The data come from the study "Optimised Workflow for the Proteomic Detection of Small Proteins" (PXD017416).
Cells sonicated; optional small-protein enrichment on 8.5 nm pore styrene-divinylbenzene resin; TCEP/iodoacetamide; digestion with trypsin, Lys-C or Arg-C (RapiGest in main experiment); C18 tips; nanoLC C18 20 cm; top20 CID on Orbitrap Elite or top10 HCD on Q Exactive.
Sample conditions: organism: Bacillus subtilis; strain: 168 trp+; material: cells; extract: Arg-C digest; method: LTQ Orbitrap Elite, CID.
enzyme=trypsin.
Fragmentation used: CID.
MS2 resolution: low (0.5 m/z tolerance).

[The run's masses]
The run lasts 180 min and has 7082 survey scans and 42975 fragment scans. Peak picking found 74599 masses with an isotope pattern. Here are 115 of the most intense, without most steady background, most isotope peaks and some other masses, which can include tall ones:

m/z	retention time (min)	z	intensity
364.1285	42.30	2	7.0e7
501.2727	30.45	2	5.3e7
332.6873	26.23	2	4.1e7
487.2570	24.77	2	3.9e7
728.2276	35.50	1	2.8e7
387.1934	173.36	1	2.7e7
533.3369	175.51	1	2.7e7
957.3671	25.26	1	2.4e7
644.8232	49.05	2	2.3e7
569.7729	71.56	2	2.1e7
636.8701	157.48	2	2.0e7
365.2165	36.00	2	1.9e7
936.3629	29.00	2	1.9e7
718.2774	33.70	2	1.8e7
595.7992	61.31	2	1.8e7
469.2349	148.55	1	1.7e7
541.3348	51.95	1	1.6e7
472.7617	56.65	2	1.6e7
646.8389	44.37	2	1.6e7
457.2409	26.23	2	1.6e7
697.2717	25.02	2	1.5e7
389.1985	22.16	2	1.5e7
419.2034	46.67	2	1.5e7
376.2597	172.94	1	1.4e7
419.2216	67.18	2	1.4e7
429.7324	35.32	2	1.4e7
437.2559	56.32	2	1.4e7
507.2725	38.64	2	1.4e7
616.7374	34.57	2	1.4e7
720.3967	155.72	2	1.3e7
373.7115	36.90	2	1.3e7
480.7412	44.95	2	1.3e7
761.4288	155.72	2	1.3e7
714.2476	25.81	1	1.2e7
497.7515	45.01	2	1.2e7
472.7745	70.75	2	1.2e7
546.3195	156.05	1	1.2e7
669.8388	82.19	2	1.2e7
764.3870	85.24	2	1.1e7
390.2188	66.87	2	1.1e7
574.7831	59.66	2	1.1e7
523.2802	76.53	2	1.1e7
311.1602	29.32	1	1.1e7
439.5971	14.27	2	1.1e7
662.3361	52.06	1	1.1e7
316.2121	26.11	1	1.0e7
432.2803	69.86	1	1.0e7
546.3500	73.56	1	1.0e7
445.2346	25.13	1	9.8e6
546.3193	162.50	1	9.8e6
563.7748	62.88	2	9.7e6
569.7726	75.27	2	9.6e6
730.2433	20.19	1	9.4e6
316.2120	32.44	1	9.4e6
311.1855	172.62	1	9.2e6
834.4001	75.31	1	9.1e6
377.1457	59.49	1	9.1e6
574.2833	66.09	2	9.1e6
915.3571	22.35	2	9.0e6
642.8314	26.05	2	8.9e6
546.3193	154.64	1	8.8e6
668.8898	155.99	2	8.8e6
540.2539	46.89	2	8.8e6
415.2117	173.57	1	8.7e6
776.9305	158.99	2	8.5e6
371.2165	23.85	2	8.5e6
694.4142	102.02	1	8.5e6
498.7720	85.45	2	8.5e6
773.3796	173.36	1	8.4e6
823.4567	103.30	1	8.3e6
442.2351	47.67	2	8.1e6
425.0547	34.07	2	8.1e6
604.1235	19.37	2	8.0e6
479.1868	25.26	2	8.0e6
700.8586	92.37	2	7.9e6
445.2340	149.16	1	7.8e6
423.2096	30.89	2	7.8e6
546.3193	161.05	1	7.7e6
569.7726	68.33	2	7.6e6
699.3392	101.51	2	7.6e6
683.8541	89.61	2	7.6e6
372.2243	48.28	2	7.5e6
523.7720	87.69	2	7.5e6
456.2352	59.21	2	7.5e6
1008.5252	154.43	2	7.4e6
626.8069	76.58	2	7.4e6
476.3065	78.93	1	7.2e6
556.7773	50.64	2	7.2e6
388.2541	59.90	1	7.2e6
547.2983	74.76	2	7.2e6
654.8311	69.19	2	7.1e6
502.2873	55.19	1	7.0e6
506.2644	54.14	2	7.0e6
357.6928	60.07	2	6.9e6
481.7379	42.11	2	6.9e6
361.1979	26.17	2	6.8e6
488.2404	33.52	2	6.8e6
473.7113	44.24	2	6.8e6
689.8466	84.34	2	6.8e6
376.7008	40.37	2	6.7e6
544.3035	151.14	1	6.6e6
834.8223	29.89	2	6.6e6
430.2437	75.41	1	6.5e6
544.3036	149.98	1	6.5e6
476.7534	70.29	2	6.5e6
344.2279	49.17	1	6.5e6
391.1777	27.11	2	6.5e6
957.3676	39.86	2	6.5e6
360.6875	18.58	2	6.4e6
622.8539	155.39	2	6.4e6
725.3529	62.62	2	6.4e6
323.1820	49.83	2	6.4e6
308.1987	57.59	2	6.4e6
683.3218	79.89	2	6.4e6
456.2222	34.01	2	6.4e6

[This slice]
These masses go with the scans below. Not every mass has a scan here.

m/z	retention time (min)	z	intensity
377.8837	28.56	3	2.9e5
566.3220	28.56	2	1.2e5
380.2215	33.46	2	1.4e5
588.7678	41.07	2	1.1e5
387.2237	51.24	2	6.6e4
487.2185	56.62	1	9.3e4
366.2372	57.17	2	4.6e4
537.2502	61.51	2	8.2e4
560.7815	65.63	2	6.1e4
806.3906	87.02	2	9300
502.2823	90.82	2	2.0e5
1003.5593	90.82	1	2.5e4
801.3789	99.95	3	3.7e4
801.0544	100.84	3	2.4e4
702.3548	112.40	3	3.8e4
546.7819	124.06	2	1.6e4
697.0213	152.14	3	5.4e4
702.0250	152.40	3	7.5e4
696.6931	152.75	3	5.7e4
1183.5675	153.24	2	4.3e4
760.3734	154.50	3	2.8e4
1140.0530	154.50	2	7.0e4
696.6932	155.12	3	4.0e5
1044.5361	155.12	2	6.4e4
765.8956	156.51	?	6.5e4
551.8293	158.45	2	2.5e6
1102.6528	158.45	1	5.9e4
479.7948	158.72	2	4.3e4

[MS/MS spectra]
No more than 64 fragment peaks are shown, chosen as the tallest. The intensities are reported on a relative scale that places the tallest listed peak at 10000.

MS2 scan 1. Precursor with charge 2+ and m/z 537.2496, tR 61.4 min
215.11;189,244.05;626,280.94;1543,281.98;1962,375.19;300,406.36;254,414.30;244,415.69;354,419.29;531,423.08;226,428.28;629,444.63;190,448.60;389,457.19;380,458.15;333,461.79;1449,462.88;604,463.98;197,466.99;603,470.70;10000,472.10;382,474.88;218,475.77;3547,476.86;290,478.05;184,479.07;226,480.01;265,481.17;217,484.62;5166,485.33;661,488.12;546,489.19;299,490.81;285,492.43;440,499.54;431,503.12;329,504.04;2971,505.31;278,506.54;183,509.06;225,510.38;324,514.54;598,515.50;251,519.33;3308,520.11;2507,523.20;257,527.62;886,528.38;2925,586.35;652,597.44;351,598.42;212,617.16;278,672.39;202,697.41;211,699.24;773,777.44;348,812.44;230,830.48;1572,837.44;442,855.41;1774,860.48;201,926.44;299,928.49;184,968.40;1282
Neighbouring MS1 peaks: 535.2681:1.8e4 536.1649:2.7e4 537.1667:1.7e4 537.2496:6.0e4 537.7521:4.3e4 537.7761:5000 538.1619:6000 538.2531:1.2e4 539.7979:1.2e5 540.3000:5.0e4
Explained peaks: 244.05 (b2) | 375.19 (b3) | 457.19 (y4) | 470.70 (y8-H2O++) | 475.77 (b8-H2O++) | 484.62 (b8++) | 488.12 (b4) | 528.38 (parent-H2O++) | 586.35 (y5) | 617.16 (b5) | 699.24 (y6) | 812.44 (y7-H2O) | 830.48 (y7) | 837.44 (b7-H2O) | 855.41 (b7) | 968.40 (b8)
Potential peptides:
1. DQMIEHTIS: almost certain, 99%

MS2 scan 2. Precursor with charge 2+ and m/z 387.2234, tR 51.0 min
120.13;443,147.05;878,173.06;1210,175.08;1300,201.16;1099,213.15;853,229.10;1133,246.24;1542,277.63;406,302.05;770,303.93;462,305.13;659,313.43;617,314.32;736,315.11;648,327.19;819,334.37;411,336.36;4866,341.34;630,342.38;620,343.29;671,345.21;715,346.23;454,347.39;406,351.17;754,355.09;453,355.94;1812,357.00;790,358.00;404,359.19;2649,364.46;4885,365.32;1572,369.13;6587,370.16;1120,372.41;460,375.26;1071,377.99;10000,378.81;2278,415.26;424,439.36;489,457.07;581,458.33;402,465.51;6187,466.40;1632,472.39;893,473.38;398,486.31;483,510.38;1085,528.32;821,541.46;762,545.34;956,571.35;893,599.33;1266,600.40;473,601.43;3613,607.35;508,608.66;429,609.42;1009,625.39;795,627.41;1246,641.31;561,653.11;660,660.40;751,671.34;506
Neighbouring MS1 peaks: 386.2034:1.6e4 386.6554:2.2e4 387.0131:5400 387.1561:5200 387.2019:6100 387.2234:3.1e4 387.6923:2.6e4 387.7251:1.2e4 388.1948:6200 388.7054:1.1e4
Explained peaks: 147.05 (y1) | 173.06 (b2) | 246.24 (y2) | 302.05 (b3) | 341.34 (y3-H2O) | 359.19 (y3 or y6++) | 377.99 (parent-H2O++) | 415.26 (b4) | 472.39 (y4) | 510.38 (b5-H2O) | 528.32 (b5) | 599.33 (a6) | 601.43 (y5) | 609.42 (b6-H2O) | 627.41 (b6)
Potential peptides:
1. GDELIVK: almost certain, 98%

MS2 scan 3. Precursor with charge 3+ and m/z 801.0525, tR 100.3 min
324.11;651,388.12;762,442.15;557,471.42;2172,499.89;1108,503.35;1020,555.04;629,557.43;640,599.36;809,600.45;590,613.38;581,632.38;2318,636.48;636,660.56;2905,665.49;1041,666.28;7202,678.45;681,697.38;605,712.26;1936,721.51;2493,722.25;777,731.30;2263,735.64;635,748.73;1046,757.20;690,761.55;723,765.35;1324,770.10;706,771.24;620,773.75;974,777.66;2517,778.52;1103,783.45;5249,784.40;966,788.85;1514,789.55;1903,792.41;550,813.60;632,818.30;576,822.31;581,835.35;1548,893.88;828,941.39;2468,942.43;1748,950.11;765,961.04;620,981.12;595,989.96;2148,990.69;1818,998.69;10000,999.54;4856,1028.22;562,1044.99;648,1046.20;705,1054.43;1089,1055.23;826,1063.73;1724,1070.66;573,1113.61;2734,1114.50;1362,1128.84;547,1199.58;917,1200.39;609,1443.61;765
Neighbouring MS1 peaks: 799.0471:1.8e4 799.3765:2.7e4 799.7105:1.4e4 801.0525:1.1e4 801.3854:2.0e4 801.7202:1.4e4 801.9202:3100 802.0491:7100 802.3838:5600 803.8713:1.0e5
Explained peaks: 388.12 (b3-H2O) | 471.42 (y9++) | 499.89 (y10++) | 503.35 (y5) | 632.38 (y6) | 666.28 (y19+++) | 721.51 (y14++) | 835.35 (y16++) | 998.69 (y10 or y19++) | 1028.22 (b19++) | 1113.61 (y11) | 1114.50 (y11 M+1) | 1199.58 (b10-H2O) | 1443.61 (b13-NH3)
Potential peptides:
1. EM(+15.99)EPNDDIKEAN(+0.98)GPIVEGVTVK: more likely than not, 75%

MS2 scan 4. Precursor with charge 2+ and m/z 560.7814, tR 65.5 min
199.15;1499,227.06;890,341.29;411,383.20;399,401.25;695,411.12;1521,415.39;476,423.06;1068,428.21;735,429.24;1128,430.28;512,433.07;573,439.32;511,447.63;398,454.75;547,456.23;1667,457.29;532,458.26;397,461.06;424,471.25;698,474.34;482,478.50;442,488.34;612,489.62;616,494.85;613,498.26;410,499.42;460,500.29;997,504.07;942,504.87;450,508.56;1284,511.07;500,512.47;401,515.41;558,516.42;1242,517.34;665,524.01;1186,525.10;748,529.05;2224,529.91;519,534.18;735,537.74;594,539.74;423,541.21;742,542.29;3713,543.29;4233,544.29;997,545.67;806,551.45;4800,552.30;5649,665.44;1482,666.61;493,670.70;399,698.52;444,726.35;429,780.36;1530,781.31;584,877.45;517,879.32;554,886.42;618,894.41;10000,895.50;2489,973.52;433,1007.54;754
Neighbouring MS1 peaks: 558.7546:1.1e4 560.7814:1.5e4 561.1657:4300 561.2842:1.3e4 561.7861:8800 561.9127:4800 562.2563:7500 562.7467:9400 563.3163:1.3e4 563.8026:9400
Explained peaks: 199.15 (a2) | 227.06 (b2) | 341.29 (b3) | 423.06 (y3) | 456.23 (b4) | 457.29 (b4 M+1) | 534.18 (y4-H2O) | 551.45 (parent-H2O++) | 552.30 (y4) | 665.44 (y5) | 666.61 (y5 M+1) | 698.52 (b6) | 780.36 (y6) | 781.31 (y6 M+1) | 877.45 (y7-NH3) | 894.41 (y7) | 895.50 (y7 M+1) | 1007.54 (y8)
Potential peptides:
1. LLNDIEEM(+15.99)K: almost certain, 99%

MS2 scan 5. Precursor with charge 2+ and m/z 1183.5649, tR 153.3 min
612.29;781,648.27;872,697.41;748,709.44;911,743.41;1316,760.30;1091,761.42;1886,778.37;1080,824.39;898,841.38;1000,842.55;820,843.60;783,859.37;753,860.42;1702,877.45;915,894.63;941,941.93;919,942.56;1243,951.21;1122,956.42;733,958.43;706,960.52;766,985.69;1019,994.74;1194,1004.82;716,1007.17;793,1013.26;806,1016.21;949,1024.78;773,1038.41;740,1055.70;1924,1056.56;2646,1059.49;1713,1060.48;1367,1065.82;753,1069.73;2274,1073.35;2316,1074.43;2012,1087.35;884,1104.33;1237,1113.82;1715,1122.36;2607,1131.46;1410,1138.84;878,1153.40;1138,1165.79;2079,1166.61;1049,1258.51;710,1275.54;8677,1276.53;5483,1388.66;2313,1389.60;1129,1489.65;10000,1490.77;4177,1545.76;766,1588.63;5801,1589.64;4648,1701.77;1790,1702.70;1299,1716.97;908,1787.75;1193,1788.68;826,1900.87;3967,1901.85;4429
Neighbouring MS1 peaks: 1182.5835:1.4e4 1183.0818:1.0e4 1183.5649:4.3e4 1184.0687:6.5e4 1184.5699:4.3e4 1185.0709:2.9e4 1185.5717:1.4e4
Explained peaks: 648.27 (b6-NH3) | 760.30 (b7-H2O) | 761.42 (b7-NH3) | 778.37 (b7) | 859.37 (b8-H2O) | 860.42 (b8-NH3) | 877.45 (b8) | 894.63 (b17++) | 958.43 (y9) | 960.52 (b9-H2O) | 1007.17 (y19-H2O++) | 1016.21 (y19++) | 1059.49 (y10) | 1060.48 (y10 M+1) | 1258.51 (y12-NH3) | 1275.54 (y12) | 1276.53 (y12 M+1) | 1388.66 (y13) | 1389.60 (y13 M+1) | 1489.65 (y14) | 1490.77 (y14 M+1) | 1545.76 (b14) | 1588.63 (y15) | 1589.64 (y15 M+1) | 1701.77 (y16) | 1702.70 (y16 M+1) | 1787.75 (b17) | 1788.68 (b17 M+1) | 1900.87 (b18) | 1901.85 (b18 M+1)
Potential peptides:
1. STFNNTIVTITDTHGNAISWSS: almost certain, 99%

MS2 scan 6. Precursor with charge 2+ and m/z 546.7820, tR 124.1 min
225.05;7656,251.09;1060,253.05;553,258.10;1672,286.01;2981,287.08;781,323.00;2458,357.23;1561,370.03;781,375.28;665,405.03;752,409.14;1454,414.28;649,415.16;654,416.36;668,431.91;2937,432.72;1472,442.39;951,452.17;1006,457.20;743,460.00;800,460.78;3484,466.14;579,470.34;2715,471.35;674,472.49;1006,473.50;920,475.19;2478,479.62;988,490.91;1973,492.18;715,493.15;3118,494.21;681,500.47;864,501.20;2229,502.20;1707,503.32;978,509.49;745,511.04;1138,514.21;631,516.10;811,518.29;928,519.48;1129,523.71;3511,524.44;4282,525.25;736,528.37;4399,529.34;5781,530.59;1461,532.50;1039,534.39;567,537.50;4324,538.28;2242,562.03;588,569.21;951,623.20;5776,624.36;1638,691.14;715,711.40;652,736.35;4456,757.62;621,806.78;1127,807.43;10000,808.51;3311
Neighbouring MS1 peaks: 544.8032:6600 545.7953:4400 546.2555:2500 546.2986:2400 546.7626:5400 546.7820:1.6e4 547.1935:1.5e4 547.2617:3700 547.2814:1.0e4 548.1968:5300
Explained peaks: 258.10 (a3) | 286.01 (b3) | 357.23 (b4) | 409.14 (y3) | 460.78 (y8++) | 470.34 (b5) | 471.35 (b5 M+1) | 524.44 (y4) | 525.25 (y4 M+1) | 537.50 (parent-H2O++) | 569.21 (b6) | 623.20 (y5) | 624.36 (y5 M+1) | 736.35 (y6) | 807.43 (y7) | 808.51 (y7 M+1)
Potential peptides:
1. DGIALVDFDK: almost certain, 99%

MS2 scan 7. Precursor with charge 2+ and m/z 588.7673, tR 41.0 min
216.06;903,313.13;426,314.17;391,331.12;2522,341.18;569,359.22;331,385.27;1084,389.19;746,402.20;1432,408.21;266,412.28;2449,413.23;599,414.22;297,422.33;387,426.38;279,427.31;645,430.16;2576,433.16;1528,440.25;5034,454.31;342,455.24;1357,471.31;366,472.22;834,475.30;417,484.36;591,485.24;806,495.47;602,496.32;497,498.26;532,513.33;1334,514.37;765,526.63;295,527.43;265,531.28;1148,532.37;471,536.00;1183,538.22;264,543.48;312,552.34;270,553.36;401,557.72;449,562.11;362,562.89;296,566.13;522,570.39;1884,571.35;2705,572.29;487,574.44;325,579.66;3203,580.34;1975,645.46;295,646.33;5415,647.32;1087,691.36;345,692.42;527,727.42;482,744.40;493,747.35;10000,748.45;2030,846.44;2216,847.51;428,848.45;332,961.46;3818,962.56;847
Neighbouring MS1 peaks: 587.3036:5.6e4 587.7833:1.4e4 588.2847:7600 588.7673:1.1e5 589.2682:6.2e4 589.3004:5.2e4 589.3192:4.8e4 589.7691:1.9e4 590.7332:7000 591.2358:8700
Explained peaks: 216.06 (b2) | 313.13 (b3-H2O) | 331.12 (b3) | 402.20 (a4) | 412.28 (b4-H2O) | 430.16 (b4) | 433.16 (y3) | 472.22 (y9-H2O++) | 513.33 (b5-H2O) | 531.28 (b5) | 538.22 (y10++) | 579.66 (parent-H2O++) | 646.33 (y6) | 647.32 (y6 M+1) | 727.42 (b8-NH3) | 744.40 (b8) | 747.35 (y7) | 748.45 (y7 M+1) | 846.44 (y8) | 847.51 (y8 M+1) | 961.46 (y9) | 962.56 (y9 M+1)
Potential peptides:
1. TNDVTGGVNHY: almost certain, 99%

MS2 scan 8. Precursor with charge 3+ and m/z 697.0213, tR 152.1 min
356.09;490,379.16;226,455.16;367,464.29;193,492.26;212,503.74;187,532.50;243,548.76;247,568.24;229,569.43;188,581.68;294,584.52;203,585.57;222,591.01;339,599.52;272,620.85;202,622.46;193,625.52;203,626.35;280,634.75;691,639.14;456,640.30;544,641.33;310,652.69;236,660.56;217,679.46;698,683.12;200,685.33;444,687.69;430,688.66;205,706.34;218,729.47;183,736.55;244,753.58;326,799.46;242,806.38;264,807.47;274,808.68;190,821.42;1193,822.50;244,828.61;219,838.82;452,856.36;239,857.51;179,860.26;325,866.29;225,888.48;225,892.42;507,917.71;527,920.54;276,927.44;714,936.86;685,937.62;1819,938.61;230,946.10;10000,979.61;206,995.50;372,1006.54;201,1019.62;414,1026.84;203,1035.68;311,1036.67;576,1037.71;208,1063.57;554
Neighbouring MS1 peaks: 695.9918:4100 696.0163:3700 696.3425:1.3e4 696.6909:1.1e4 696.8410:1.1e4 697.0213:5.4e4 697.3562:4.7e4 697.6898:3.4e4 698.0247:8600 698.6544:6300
Explained peaks: 379.16 (y3) | 492.26 (y4) | 685.33 (b7) | 706.34 (y6) | 821.42 (y7) | 822.50 (y7 M+1) | 892.42 (y8) | 927.44 (b9) | 937.62 (y18-NH3++) | 946.10 (y18++) | 995.50 (y19++) | 1006.54 (y9) | 1063.57 (y10)
Potential peptides:
1. VVGN(+0.98)DKALEVGNADDVLTMK: highly likely, 90%

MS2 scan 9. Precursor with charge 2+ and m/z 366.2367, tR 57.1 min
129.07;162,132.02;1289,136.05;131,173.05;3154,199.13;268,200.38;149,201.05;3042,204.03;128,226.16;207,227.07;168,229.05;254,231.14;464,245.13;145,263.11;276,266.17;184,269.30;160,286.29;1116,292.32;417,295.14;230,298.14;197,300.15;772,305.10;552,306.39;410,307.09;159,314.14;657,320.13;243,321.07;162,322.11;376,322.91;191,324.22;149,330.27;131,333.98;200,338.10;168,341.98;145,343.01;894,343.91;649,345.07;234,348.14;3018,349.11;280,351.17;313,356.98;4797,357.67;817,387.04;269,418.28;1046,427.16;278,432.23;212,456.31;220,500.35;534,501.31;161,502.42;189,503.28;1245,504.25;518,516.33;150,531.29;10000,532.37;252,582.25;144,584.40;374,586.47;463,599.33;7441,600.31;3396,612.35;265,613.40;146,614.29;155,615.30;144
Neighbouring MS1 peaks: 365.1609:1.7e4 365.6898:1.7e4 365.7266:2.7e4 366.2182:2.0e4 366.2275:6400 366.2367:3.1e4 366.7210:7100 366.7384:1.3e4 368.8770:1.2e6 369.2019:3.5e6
Explained peaks: 132.02 (y1) | 231.14 (y2) | 343.01 (b3) | 356.98 (parent-H2O++)
Potential peptides:
1. KTISAVL: about even, 50%

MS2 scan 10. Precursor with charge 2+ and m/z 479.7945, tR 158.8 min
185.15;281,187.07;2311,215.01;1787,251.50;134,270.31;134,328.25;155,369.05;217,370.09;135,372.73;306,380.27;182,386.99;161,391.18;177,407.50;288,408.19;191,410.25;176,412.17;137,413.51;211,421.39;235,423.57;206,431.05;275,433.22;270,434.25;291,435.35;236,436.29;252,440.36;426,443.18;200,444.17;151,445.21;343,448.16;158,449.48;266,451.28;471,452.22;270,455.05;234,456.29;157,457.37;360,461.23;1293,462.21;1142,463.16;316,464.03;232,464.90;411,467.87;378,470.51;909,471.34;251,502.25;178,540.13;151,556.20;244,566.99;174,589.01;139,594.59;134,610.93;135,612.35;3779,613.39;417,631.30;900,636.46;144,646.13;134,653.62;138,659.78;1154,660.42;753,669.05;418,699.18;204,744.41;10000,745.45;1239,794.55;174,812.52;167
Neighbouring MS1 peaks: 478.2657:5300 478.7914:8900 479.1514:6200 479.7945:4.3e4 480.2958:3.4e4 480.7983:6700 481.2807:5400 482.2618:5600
Explained peaks: 187.07 (a2) | 215.01 (b2) | 372.73 (y6++) | 457.37 (b4) | 470.51 (parent-H2O++) | 631.30 (y5) | 744.41 (y6) | 745.45 (y6 M+1)
Potential peptides:
1. TILEELLK: highly likely, 95%

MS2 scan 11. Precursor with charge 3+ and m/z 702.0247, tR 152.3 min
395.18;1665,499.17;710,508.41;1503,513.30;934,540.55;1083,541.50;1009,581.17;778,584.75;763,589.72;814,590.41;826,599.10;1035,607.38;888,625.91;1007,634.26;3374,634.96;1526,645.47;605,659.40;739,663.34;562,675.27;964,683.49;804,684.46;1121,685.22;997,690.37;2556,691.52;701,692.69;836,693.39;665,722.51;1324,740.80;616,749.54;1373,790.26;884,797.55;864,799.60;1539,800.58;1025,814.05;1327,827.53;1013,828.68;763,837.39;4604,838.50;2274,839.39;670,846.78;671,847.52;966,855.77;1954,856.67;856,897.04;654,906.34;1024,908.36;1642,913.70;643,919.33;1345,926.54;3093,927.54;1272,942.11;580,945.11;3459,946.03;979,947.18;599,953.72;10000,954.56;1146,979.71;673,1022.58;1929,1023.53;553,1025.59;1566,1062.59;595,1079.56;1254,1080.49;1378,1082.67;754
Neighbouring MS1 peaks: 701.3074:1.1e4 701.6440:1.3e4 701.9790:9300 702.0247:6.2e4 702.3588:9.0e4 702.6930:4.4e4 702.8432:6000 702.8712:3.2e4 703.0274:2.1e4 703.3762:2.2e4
Explained peaks: 395.18 (y3) | 508.41 (y4) | 513.30 (b10++) | 540.55 (y10++) | 599.10 (b12++) | 607.38 (y5) | 634.26 (b13++) | 645.47 (y12-H2O++) | 684.46 (b7) | 722.51 (y6) | 749.54 (b15++) | 797.55 (b8) | 837.39 (y7) | 838.50 (y7 M+1) | 855.77 (b17++) | 897.04 (b18-H2O++) | 906.34 (b18++) | 908.36 (y8) | 926.54 (b9) | 927.54 (b9 M+1) | 953.72 (y18++) | 979.71 (b19++) | 1022.58 (y9) | 1023.53 (y9 M+1) | 1025.59 (b10) | 1062.59 (y10-NH3) | 1079.56 (y10) | 1082.67 (b11)
Potential peptides:
1. VVGNDKALEVGNADDVLTM(+15.99)K: almost certain, 99%

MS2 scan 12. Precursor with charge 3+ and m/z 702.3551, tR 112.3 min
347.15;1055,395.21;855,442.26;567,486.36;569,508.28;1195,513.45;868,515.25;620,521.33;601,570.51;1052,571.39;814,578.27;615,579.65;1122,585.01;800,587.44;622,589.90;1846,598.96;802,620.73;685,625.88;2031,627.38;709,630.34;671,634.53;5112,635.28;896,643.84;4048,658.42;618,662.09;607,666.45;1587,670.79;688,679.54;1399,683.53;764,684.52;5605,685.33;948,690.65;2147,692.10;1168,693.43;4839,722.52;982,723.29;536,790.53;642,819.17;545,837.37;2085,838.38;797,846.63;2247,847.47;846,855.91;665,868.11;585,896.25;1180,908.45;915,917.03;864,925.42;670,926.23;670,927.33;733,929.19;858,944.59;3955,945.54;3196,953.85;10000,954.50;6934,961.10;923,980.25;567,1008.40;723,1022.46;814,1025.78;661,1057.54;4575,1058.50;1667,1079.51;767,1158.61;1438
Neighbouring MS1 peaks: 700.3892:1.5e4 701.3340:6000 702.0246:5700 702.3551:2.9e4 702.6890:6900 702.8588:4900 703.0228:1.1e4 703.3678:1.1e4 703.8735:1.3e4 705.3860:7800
Against scan 11, this peptide measures about 0.99 Da heavier. Recurring here: that scan's y3, y4, y6, y7, y8, y9, y10 and y18++.
Explained peaks: 395.21 (y3) | 486.36 (b5) | 508.28 (y4) | 589.90 (y11++) | 625.88 (b13-H2O++) | 634.53 (b13++) | 683.53 (b14-H2O++) | 722.52 (y6) | 790.53 (b16-H2O++) | 837.37 (y7) | 838.38 (y7 M+1) | 855.91 (b17++) | 868.11 (y16++) | 908.45 (y8) | 925.42 (y17++) | 927.33 (b9) | 953.85 (y18++) | 980.25 (b19++) | 1022.46 (y9) | 1079.51 (y10)
Potential peptides:
1. VVGN(+0.98)DKALEVGNADDVLTM(+15.99)K: highly likely, 85%
2. VVGNDKALEVGNADDVLTM(+15.99)K with an M+1 precursor: less likely, 5%

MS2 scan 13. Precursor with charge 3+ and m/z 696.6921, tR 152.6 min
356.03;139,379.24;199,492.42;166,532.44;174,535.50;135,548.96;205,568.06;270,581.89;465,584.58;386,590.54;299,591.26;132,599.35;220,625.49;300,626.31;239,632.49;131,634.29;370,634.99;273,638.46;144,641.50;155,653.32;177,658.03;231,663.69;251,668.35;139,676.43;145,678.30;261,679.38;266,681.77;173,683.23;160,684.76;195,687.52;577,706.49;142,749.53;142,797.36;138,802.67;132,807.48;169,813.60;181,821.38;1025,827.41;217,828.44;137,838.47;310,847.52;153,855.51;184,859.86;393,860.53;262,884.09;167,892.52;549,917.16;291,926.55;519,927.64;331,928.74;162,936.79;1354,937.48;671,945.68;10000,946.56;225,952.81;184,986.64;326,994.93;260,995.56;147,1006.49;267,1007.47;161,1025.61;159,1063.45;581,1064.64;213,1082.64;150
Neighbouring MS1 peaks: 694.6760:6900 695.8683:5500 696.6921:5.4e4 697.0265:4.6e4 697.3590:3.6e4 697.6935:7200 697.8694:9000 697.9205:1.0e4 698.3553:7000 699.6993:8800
Against scan 8, the neutral mass is about 0.99 Da lighter. Shared peaks include scan 8's y7, y8, y9, y10 and y18++.
Explained peaks: 581.89 (y11++) | 634.29 (b13++) | 821.38 (y7) | 859.86 (y16++) | 892.52 (y8) | 917.16 (y17++) | 926.55 (b9) | 927.64 (b9 M+1) | 936.79 (y18-H2O++) | 945.68 (y18++) | 994.93 (y19++) | 1006.49 (y9) | 1007.47 (y9 M+1) | 1063.45 (y10)
Potential peptides:
1. VVGNDKALEVGNADDVLTMK: almost certain, 99%

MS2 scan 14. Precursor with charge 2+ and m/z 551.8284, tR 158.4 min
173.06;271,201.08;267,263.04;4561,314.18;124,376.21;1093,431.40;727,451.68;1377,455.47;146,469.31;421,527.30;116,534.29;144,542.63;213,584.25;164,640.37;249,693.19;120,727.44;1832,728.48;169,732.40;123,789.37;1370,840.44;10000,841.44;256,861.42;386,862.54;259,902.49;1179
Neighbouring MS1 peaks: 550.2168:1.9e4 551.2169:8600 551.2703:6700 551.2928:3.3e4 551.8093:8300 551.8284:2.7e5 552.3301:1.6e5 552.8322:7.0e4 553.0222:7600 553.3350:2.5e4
Explained peaks: 173.06 (a2) | 201.08 (b2) | 263.04 (y2) | 314.18 (b3) | 376.21 (y3) | 451.68 (y8++) | 469.31 (b9++) | 727.44 (b7) | 728.48 (b7 M+1) | 732.40 (y6) | 789.37 (y7) | 840.44 (b8) | 841.44 (b8 M+1) | 902.49 (y8)
Potential peptides:
1. SLIGKEVLPF: almost certain, 99%

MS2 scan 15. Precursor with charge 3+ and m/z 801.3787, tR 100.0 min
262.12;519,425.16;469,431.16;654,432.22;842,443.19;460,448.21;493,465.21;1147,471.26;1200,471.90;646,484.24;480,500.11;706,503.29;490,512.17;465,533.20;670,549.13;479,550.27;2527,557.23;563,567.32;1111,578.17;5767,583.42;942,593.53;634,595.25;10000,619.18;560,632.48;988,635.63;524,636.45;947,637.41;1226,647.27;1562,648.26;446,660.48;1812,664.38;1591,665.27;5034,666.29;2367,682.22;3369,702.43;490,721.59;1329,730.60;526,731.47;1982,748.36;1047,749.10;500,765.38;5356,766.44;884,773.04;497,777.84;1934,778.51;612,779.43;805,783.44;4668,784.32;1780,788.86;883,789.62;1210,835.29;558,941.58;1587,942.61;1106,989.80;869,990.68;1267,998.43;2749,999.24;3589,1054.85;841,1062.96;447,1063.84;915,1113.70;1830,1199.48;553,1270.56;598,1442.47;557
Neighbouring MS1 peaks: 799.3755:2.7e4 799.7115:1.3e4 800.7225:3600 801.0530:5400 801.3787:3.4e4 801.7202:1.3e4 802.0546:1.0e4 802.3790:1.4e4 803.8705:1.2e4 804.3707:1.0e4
Explained peaks: 471.26 (y9++) | 500.11 (y10++) | 632.48 (y6) | 636.45 (b11-H2O++) | 721.59 (y14++) | 731.47 (y7 or b13++) | 777.84 (y15++) | 941.58 (y9) | 942.61 (y9 M+1) | 998.43 (y10) | 999.24 (y19++) | 1063.84 (y20++) | 1113.70 (y11)
Potential peptides:
1. EM(+15.99)EPN(+0.98)DDIKEAN(+0.98)GPIVEGVTVK: about even, 60%
2. EM(+15.99)EPNDDIKEAN(+0.98)GPIVEGVTVK with an M+1 precursor: less likely, 30%

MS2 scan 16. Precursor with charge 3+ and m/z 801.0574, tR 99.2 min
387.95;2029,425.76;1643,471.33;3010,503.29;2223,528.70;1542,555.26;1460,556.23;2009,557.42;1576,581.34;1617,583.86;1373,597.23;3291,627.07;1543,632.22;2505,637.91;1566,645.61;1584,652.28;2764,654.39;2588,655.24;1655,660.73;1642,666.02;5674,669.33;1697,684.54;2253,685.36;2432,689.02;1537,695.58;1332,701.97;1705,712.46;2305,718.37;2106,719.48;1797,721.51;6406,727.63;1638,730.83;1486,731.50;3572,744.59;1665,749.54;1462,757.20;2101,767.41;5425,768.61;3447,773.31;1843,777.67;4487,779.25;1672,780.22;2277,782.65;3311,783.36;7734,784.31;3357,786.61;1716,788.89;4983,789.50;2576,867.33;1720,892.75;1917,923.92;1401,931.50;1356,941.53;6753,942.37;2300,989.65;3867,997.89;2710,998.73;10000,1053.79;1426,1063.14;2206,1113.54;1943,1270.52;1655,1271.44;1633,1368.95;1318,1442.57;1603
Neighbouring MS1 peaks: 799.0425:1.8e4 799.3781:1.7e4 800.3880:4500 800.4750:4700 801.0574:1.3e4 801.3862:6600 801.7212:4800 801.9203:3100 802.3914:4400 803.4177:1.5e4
Explained peaks: 471.33 (y9++) | 503.29 (y5 or b4) | 632.22 (y6) | 666.02 (y19+++) | 721.51 (y14++) | 730.83 (b13++) | 731.50 (y7) | 777.67 (y15++) | 779.25 (b14++) | 941.53 (y9) | 998.73 (y10 or y19++) | 1063.14 (y20++) | 1113.54 (y11) | 1270.52 (b11-H2O) | 1271.44 (b11-H2O M+1) | 1442.57 (b13-H2O)
Potential peptides:
1. EM(+15.99)EPNDDIKEAN(+0.98)GPIVEGVTVK: more likely than not, 75%

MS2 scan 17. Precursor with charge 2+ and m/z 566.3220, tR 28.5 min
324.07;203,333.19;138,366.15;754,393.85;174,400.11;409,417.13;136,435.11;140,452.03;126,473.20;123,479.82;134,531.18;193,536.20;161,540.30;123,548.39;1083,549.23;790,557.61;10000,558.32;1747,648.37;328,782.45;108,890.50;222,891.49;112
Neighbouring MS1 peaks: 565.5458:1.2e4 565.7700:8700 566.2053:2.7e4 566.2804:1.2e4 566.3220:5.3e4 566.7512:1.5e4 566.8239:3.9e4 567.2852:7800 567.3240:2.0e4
Explained peaks: 557.61 (parent-H2O++) | 648.37 (y6) | 890.50 (y8) | 891.49 (y8 M+1)
Potential peptides:
1. QLNKSVESVK: about even, 55%

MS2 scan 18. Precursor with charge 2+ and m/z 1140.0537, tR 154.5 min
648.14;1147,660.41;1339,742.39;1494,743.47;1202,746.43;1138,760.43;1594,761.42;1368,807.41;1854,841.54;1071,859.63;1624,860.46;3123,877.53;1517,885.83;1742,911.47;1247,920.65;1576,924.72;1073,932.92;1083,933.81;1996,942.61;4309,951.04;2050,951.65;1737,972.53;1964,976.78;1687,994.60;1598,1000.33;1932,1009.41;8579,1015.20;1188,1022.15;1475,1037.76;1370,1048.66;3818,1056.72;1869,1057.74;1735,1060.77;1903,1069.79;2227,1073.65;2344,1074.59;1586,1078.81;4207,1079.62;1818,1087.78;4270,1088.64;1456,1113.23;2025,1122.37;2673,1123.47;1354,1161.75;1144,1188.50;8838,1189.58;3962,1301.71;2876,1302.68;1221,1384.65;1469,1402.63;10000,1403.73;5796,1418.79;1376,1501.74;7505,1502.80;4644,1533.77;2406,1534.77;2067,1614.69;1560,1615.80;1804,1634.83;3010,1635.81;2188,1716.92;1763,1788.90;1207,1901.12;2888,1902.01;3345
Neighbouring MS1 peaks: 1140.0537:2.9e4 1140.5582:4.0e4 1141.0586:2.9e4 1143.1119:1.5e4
Relative to scan 5, the neutral mass is about 87.02 Da lighter. Recurring here: that scan's b8 and b18. Moved by the same mass: that scan's y10 to 972.53 (y9 here), y12 to 1188.50 (y11 here), y13 to 1301.71 (y12 here), y14 to 1402.63 (y13 here), y15 to 1501.74 (y14 here).
Explained peaks: 648.14 (b6-NH3) | 660.41 (y6-NH3) | 760.43 (b7-H2O) | 860.46 (b8-NH3) | 877.53 (b8) | 972.53 (y9) | 1073.65 (b10-H2O) | 1188.50 (y11) | 1189.58 (y11 M+1) | 1301.71 (y12) | 1302.68 (y12 M+1) | 1384.65 (y13-H2O) | 1402.63 (y13) | 1403.73 (y13 M+1) | 1501.74 (y14) | 1502.80 (y14 M+1) | 1614.69 (y15) | 1615.80 (y15 M+1) | 1716.92 (b16) | 1901.12 (b18) | 1902.01 (b18 M+1)
Potential peptides:
1. STFNNTIVTITDTHGNAISWS: almost certain, 99%

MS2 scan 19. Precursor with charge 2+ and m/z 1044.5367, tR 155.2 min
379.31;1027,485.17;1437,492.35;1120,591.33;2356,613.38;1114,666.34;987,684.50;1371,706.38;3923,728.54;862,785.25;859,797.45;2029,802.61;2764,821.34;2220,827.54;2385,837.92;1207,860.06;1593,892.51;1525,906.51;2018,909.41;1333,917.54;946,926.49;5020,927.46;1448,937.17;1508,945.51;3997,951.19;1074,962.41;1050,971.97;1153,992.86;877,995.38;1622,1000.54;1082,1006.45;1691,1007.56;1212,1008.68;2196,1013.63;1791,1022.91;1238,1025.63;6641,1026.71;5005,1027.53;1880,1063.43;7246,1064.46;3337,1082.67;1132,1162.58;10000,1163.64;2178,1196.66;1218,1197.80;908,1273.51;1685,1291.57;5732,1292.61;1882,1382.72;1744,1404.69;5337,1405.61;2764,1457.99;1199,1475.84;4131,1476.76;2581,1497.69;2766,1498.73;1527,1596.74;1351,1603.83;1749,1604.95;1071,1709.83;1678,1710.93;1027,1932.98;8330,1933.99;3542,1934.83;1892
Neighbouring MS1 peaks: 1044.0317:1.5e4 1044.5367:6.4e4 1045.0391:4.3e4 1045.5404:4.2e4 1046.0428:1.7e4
The same neutral mass as scan 13, at another charge, but 3 min later. The peaks in common include scan 13's b9, y7, y8, y9, y10, y16++ and y18++.
Explained peaks: 379.31 (y3) | 485.17 (b5) | 492.35 (y4) | 591.33 (y5) | 613.38 (b6) | 666.34 (b7-H2O) | 684.50 (b7) | 706.38 (y6) | 797.45 (b8) | 802.61 (y15++) | 821.34 (y7) | 860.06 (y16++) | 892.51 (y8) | 909.41 (b9-NH3) | 926.49 (b9) | 927.46 (b9 M+1) | 945.51 (y18++) | 1006.45 (y9) | 1025.63 (b10) | 1026.71 (b10 M+1) | 1063.43 (y10) | 1064.46 (y10 M+1) | 1082.67 (b11) | 1162.58 (y11) | 1163.64 (y11 M+1) | 1196.66 (b12) | 1197.80 (b12 M+1) | 1291.57 (y12) | 1292.61 (y12 M+1) | 1382.72 (b14) | 1404.69 (y13) | 1405.61 (y13 M+1) | 1475.84 (y14) | 1476.76 (y14 M+1) | 1497.69 (b15) | 1498.73 (b15 M+1) | 1596.74 (b16) | 1603.83 (y15) | 1604.95 (y15 M+1) | 1709.83 (b17) | 1710.93 (b17 M+1)
Potential peptides:
1. VVGNDKALEVGNADDVLTMK: almost certain, 99%

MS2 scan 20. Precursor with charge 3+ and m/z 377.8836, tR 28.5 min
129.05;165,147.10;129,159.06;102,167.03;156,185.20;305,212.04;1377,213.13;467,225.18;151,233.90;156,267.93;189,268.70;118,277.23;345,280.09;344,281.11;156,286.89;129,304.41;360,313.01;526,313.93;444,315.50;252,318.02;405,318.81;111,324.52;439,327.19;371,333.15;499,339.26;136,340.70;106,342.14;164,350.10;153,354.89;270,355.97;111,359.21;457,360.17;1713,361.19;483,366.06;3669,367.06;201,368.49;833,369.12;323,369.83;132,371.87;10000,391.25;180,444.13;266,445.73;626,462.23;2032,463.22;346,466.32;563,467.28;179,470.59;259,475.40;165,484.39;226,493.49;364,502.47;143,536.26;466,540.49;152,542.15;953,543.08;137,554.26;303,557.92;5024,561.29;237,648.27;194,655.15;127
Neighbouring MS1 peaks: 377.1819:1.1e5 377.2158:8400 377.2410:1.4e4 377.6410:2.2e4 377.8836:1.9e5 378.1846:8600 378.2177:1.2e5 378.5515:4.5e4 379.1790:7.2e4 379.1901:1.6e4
Explained peaks: 333.15 (y3) | 371.87 (parent-H2O+++) | 445.73 (y8++) | 462.23 (y4) | 463.22 (y4 M+1) | 466.32 (b4-H2O) | 467.28 (b4-H2O M+1) | 561.29 (y5)
Potential peptides:
1. QLNKSVESVK: almost certain, 99%

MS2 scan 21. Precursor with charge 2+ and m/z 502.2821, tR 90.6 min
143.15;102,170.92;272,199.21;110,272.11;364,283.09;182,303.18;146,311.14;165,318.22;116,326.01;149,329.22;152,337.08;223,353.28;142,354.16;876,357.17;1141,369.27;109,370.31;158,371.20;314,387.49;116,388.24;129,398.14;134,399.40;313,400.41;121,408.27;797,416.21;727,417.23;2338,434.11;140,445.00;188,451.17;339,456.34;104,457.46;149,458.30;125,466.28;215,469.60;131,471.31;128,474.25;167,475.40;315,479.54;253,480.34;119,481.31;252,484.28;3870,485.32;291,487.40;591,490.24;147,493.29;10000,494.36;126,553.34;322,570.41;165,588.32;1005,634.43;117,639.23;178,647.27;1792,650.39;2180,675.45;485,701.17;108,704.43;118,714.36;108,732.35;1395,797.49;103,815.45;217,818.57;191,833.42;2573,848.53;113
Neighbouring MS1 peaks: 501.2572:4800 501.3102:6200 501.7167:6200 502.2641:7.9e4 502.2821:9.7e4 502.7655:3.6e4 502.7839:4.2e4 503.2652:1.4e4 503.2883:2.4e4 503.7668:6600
Explained peaks: 337.08 (b4-NH3) | 354.16 (b4) | 357.17 (y4) | 451.17 (b5) | 493.29 (parent-H2O++) | 553.34 (y6) | 647.27 (b7) | 650.39 (y7)
Potential peptides:
1. ANPAPPVGPAL: almost certain, 99%

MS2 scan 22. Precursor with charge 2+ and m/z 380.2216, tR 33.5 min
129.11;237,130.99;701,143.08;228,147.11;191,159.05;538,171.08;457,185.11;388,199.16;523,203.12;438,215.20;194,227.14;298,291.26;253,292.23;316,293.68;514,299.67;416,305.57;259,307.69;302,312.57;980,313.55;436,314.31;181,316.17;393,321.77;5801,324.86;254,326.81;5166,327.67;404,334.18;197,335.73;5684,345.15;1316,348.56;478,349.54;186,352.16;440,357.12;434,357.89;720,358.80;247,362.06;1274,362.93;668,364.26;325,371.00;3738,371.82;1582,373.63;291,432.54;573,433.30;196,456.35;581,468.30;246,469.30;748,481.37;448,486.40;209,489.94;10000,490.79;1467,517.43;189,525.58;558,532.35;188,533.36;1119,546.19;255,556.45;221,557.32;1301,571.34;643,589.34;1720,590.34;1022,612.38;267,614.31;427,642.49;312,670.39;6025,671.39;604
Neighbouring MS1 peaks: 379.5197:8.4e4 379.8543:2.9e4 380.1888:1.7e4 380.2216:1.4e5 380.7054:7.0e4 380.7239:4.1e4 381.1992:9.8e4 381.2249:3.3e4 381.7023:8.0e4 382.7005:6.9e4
Explained peaks: 143.08 (a2) | 171.08 (b2) | 185.11 (y2-H2O) | 203.12 (y2) | 335.73 (b6++ or y6-H2O++) | 345.15 (y6++) | 371.00 (parent-H2O++) | 456.35 (b4) | 557.32 (b5) | 571.34 (y5-H2O) | 589.34 (y5) | 670.39 (b6)
Potential peptides:
1. AVRETLA: almost certain, 99%

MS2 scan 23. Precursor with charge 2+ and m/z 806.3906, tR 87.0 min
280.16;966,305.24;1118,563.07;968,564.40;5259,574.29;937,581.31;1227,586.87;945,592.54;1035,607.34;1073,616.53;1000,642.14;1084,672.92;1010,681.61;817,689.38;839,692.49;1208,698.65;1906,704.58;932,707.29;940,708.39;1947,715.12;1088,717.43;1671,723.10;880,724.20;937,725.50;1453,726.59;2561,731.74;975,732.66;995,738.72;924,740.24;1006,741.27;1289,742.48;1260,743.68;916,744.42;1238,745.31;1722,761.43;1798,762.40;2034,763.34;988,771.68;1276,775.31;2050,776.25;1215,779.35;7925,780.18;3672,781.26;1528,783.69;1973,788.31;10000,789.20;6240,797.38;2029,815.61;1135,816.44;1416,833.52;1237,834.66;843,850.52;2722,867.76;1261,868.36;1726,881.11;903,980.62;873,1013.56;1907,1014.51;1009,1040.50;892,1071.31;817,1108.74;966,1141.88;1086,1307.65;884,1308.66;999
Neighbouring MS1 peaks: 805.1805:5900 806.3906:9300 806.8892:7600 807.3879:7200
Explained peaks: 305.24 (y3) | 581.31 (b5-H2O) | 744.42 (b6-H2O) | 745.31 (b6-NH3) | 761.43 (y7-H2O) | 762.40 (b6) | 763.34 (b6 M+1) | 779.35 (y7) | 780.18 (y7 M+1) | 797.38 (parent-H2O++) | 816.44 (b7-NH3) | 833.52 (b7) | 834.66 (b7 M+1) | 850.52 (y8) | 1013.56 (y9) | 1014.51 (y9 M+1) | 1307.65 (b11)
Potential peptides:
1. ENLNQYAPDYVKGT: more likely than not, 70%

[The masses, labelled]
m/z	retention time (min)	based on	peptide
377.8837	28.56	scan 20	QLNKSVESVK
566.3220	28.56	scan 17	QLNKSVESVK (uncertain)
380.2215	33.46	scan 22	AVRETLA
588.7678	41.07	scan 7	TNDVTGGVNHY
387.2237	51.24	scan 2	GDELIVK
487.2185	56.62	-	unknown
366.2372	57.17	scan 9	KTISAVL (only a guess)
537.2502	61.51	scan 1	DQMIEHTIS
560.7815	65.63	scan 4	LLNDIEEM(+15.99)K
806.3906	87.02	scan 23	ENLNQYAPDYVKGT (uncertain)
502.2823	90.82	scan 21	ANPAPPVGPAL
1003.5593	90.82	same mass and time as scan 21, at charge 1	ANPAPPVGPAL
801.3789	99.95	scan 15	EM(+15.99)EPN(+0.98)DDIKEAN(+0.98)GPIVEGVTVK (uncertain)
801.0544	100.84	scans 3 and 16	EM(+15.99)EPNDDIKEAN(+0.98)GPIVEGVTVK (uncertain)
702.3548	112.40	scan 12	VVGN(+0.98)DKALEVGNADDVLTM(+15.99)K
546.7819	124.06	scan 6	DGIALVDFDK
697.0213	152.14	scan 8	VVGN(+0.98)DKALEVGNADDVLTMK
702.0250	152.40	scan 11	VVGNDKALEVGNADDVLTM(+15.99)K
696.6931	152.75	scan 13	VVGNDKALEVGNADDVLTMK
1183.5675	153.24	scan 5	STFNNTIVTITDTHGNAISWSS
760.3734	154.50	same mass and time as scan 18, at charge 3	STFNNTIVTITDTHGNAISWS
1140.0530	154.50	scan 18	STFNNTIVTITDTHGNAISWS
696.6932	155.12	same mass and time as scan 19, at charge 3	VVGNDKALEVGNADDVLTMK
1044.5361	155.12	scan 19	VVGNDKALEVGNADDVLTMK
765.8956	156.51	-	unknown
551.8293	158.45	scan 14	SLIGKEVLPF
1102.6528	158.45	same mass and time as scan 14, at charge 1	SLIGKEVLPF
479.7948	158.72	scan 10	TILEELLK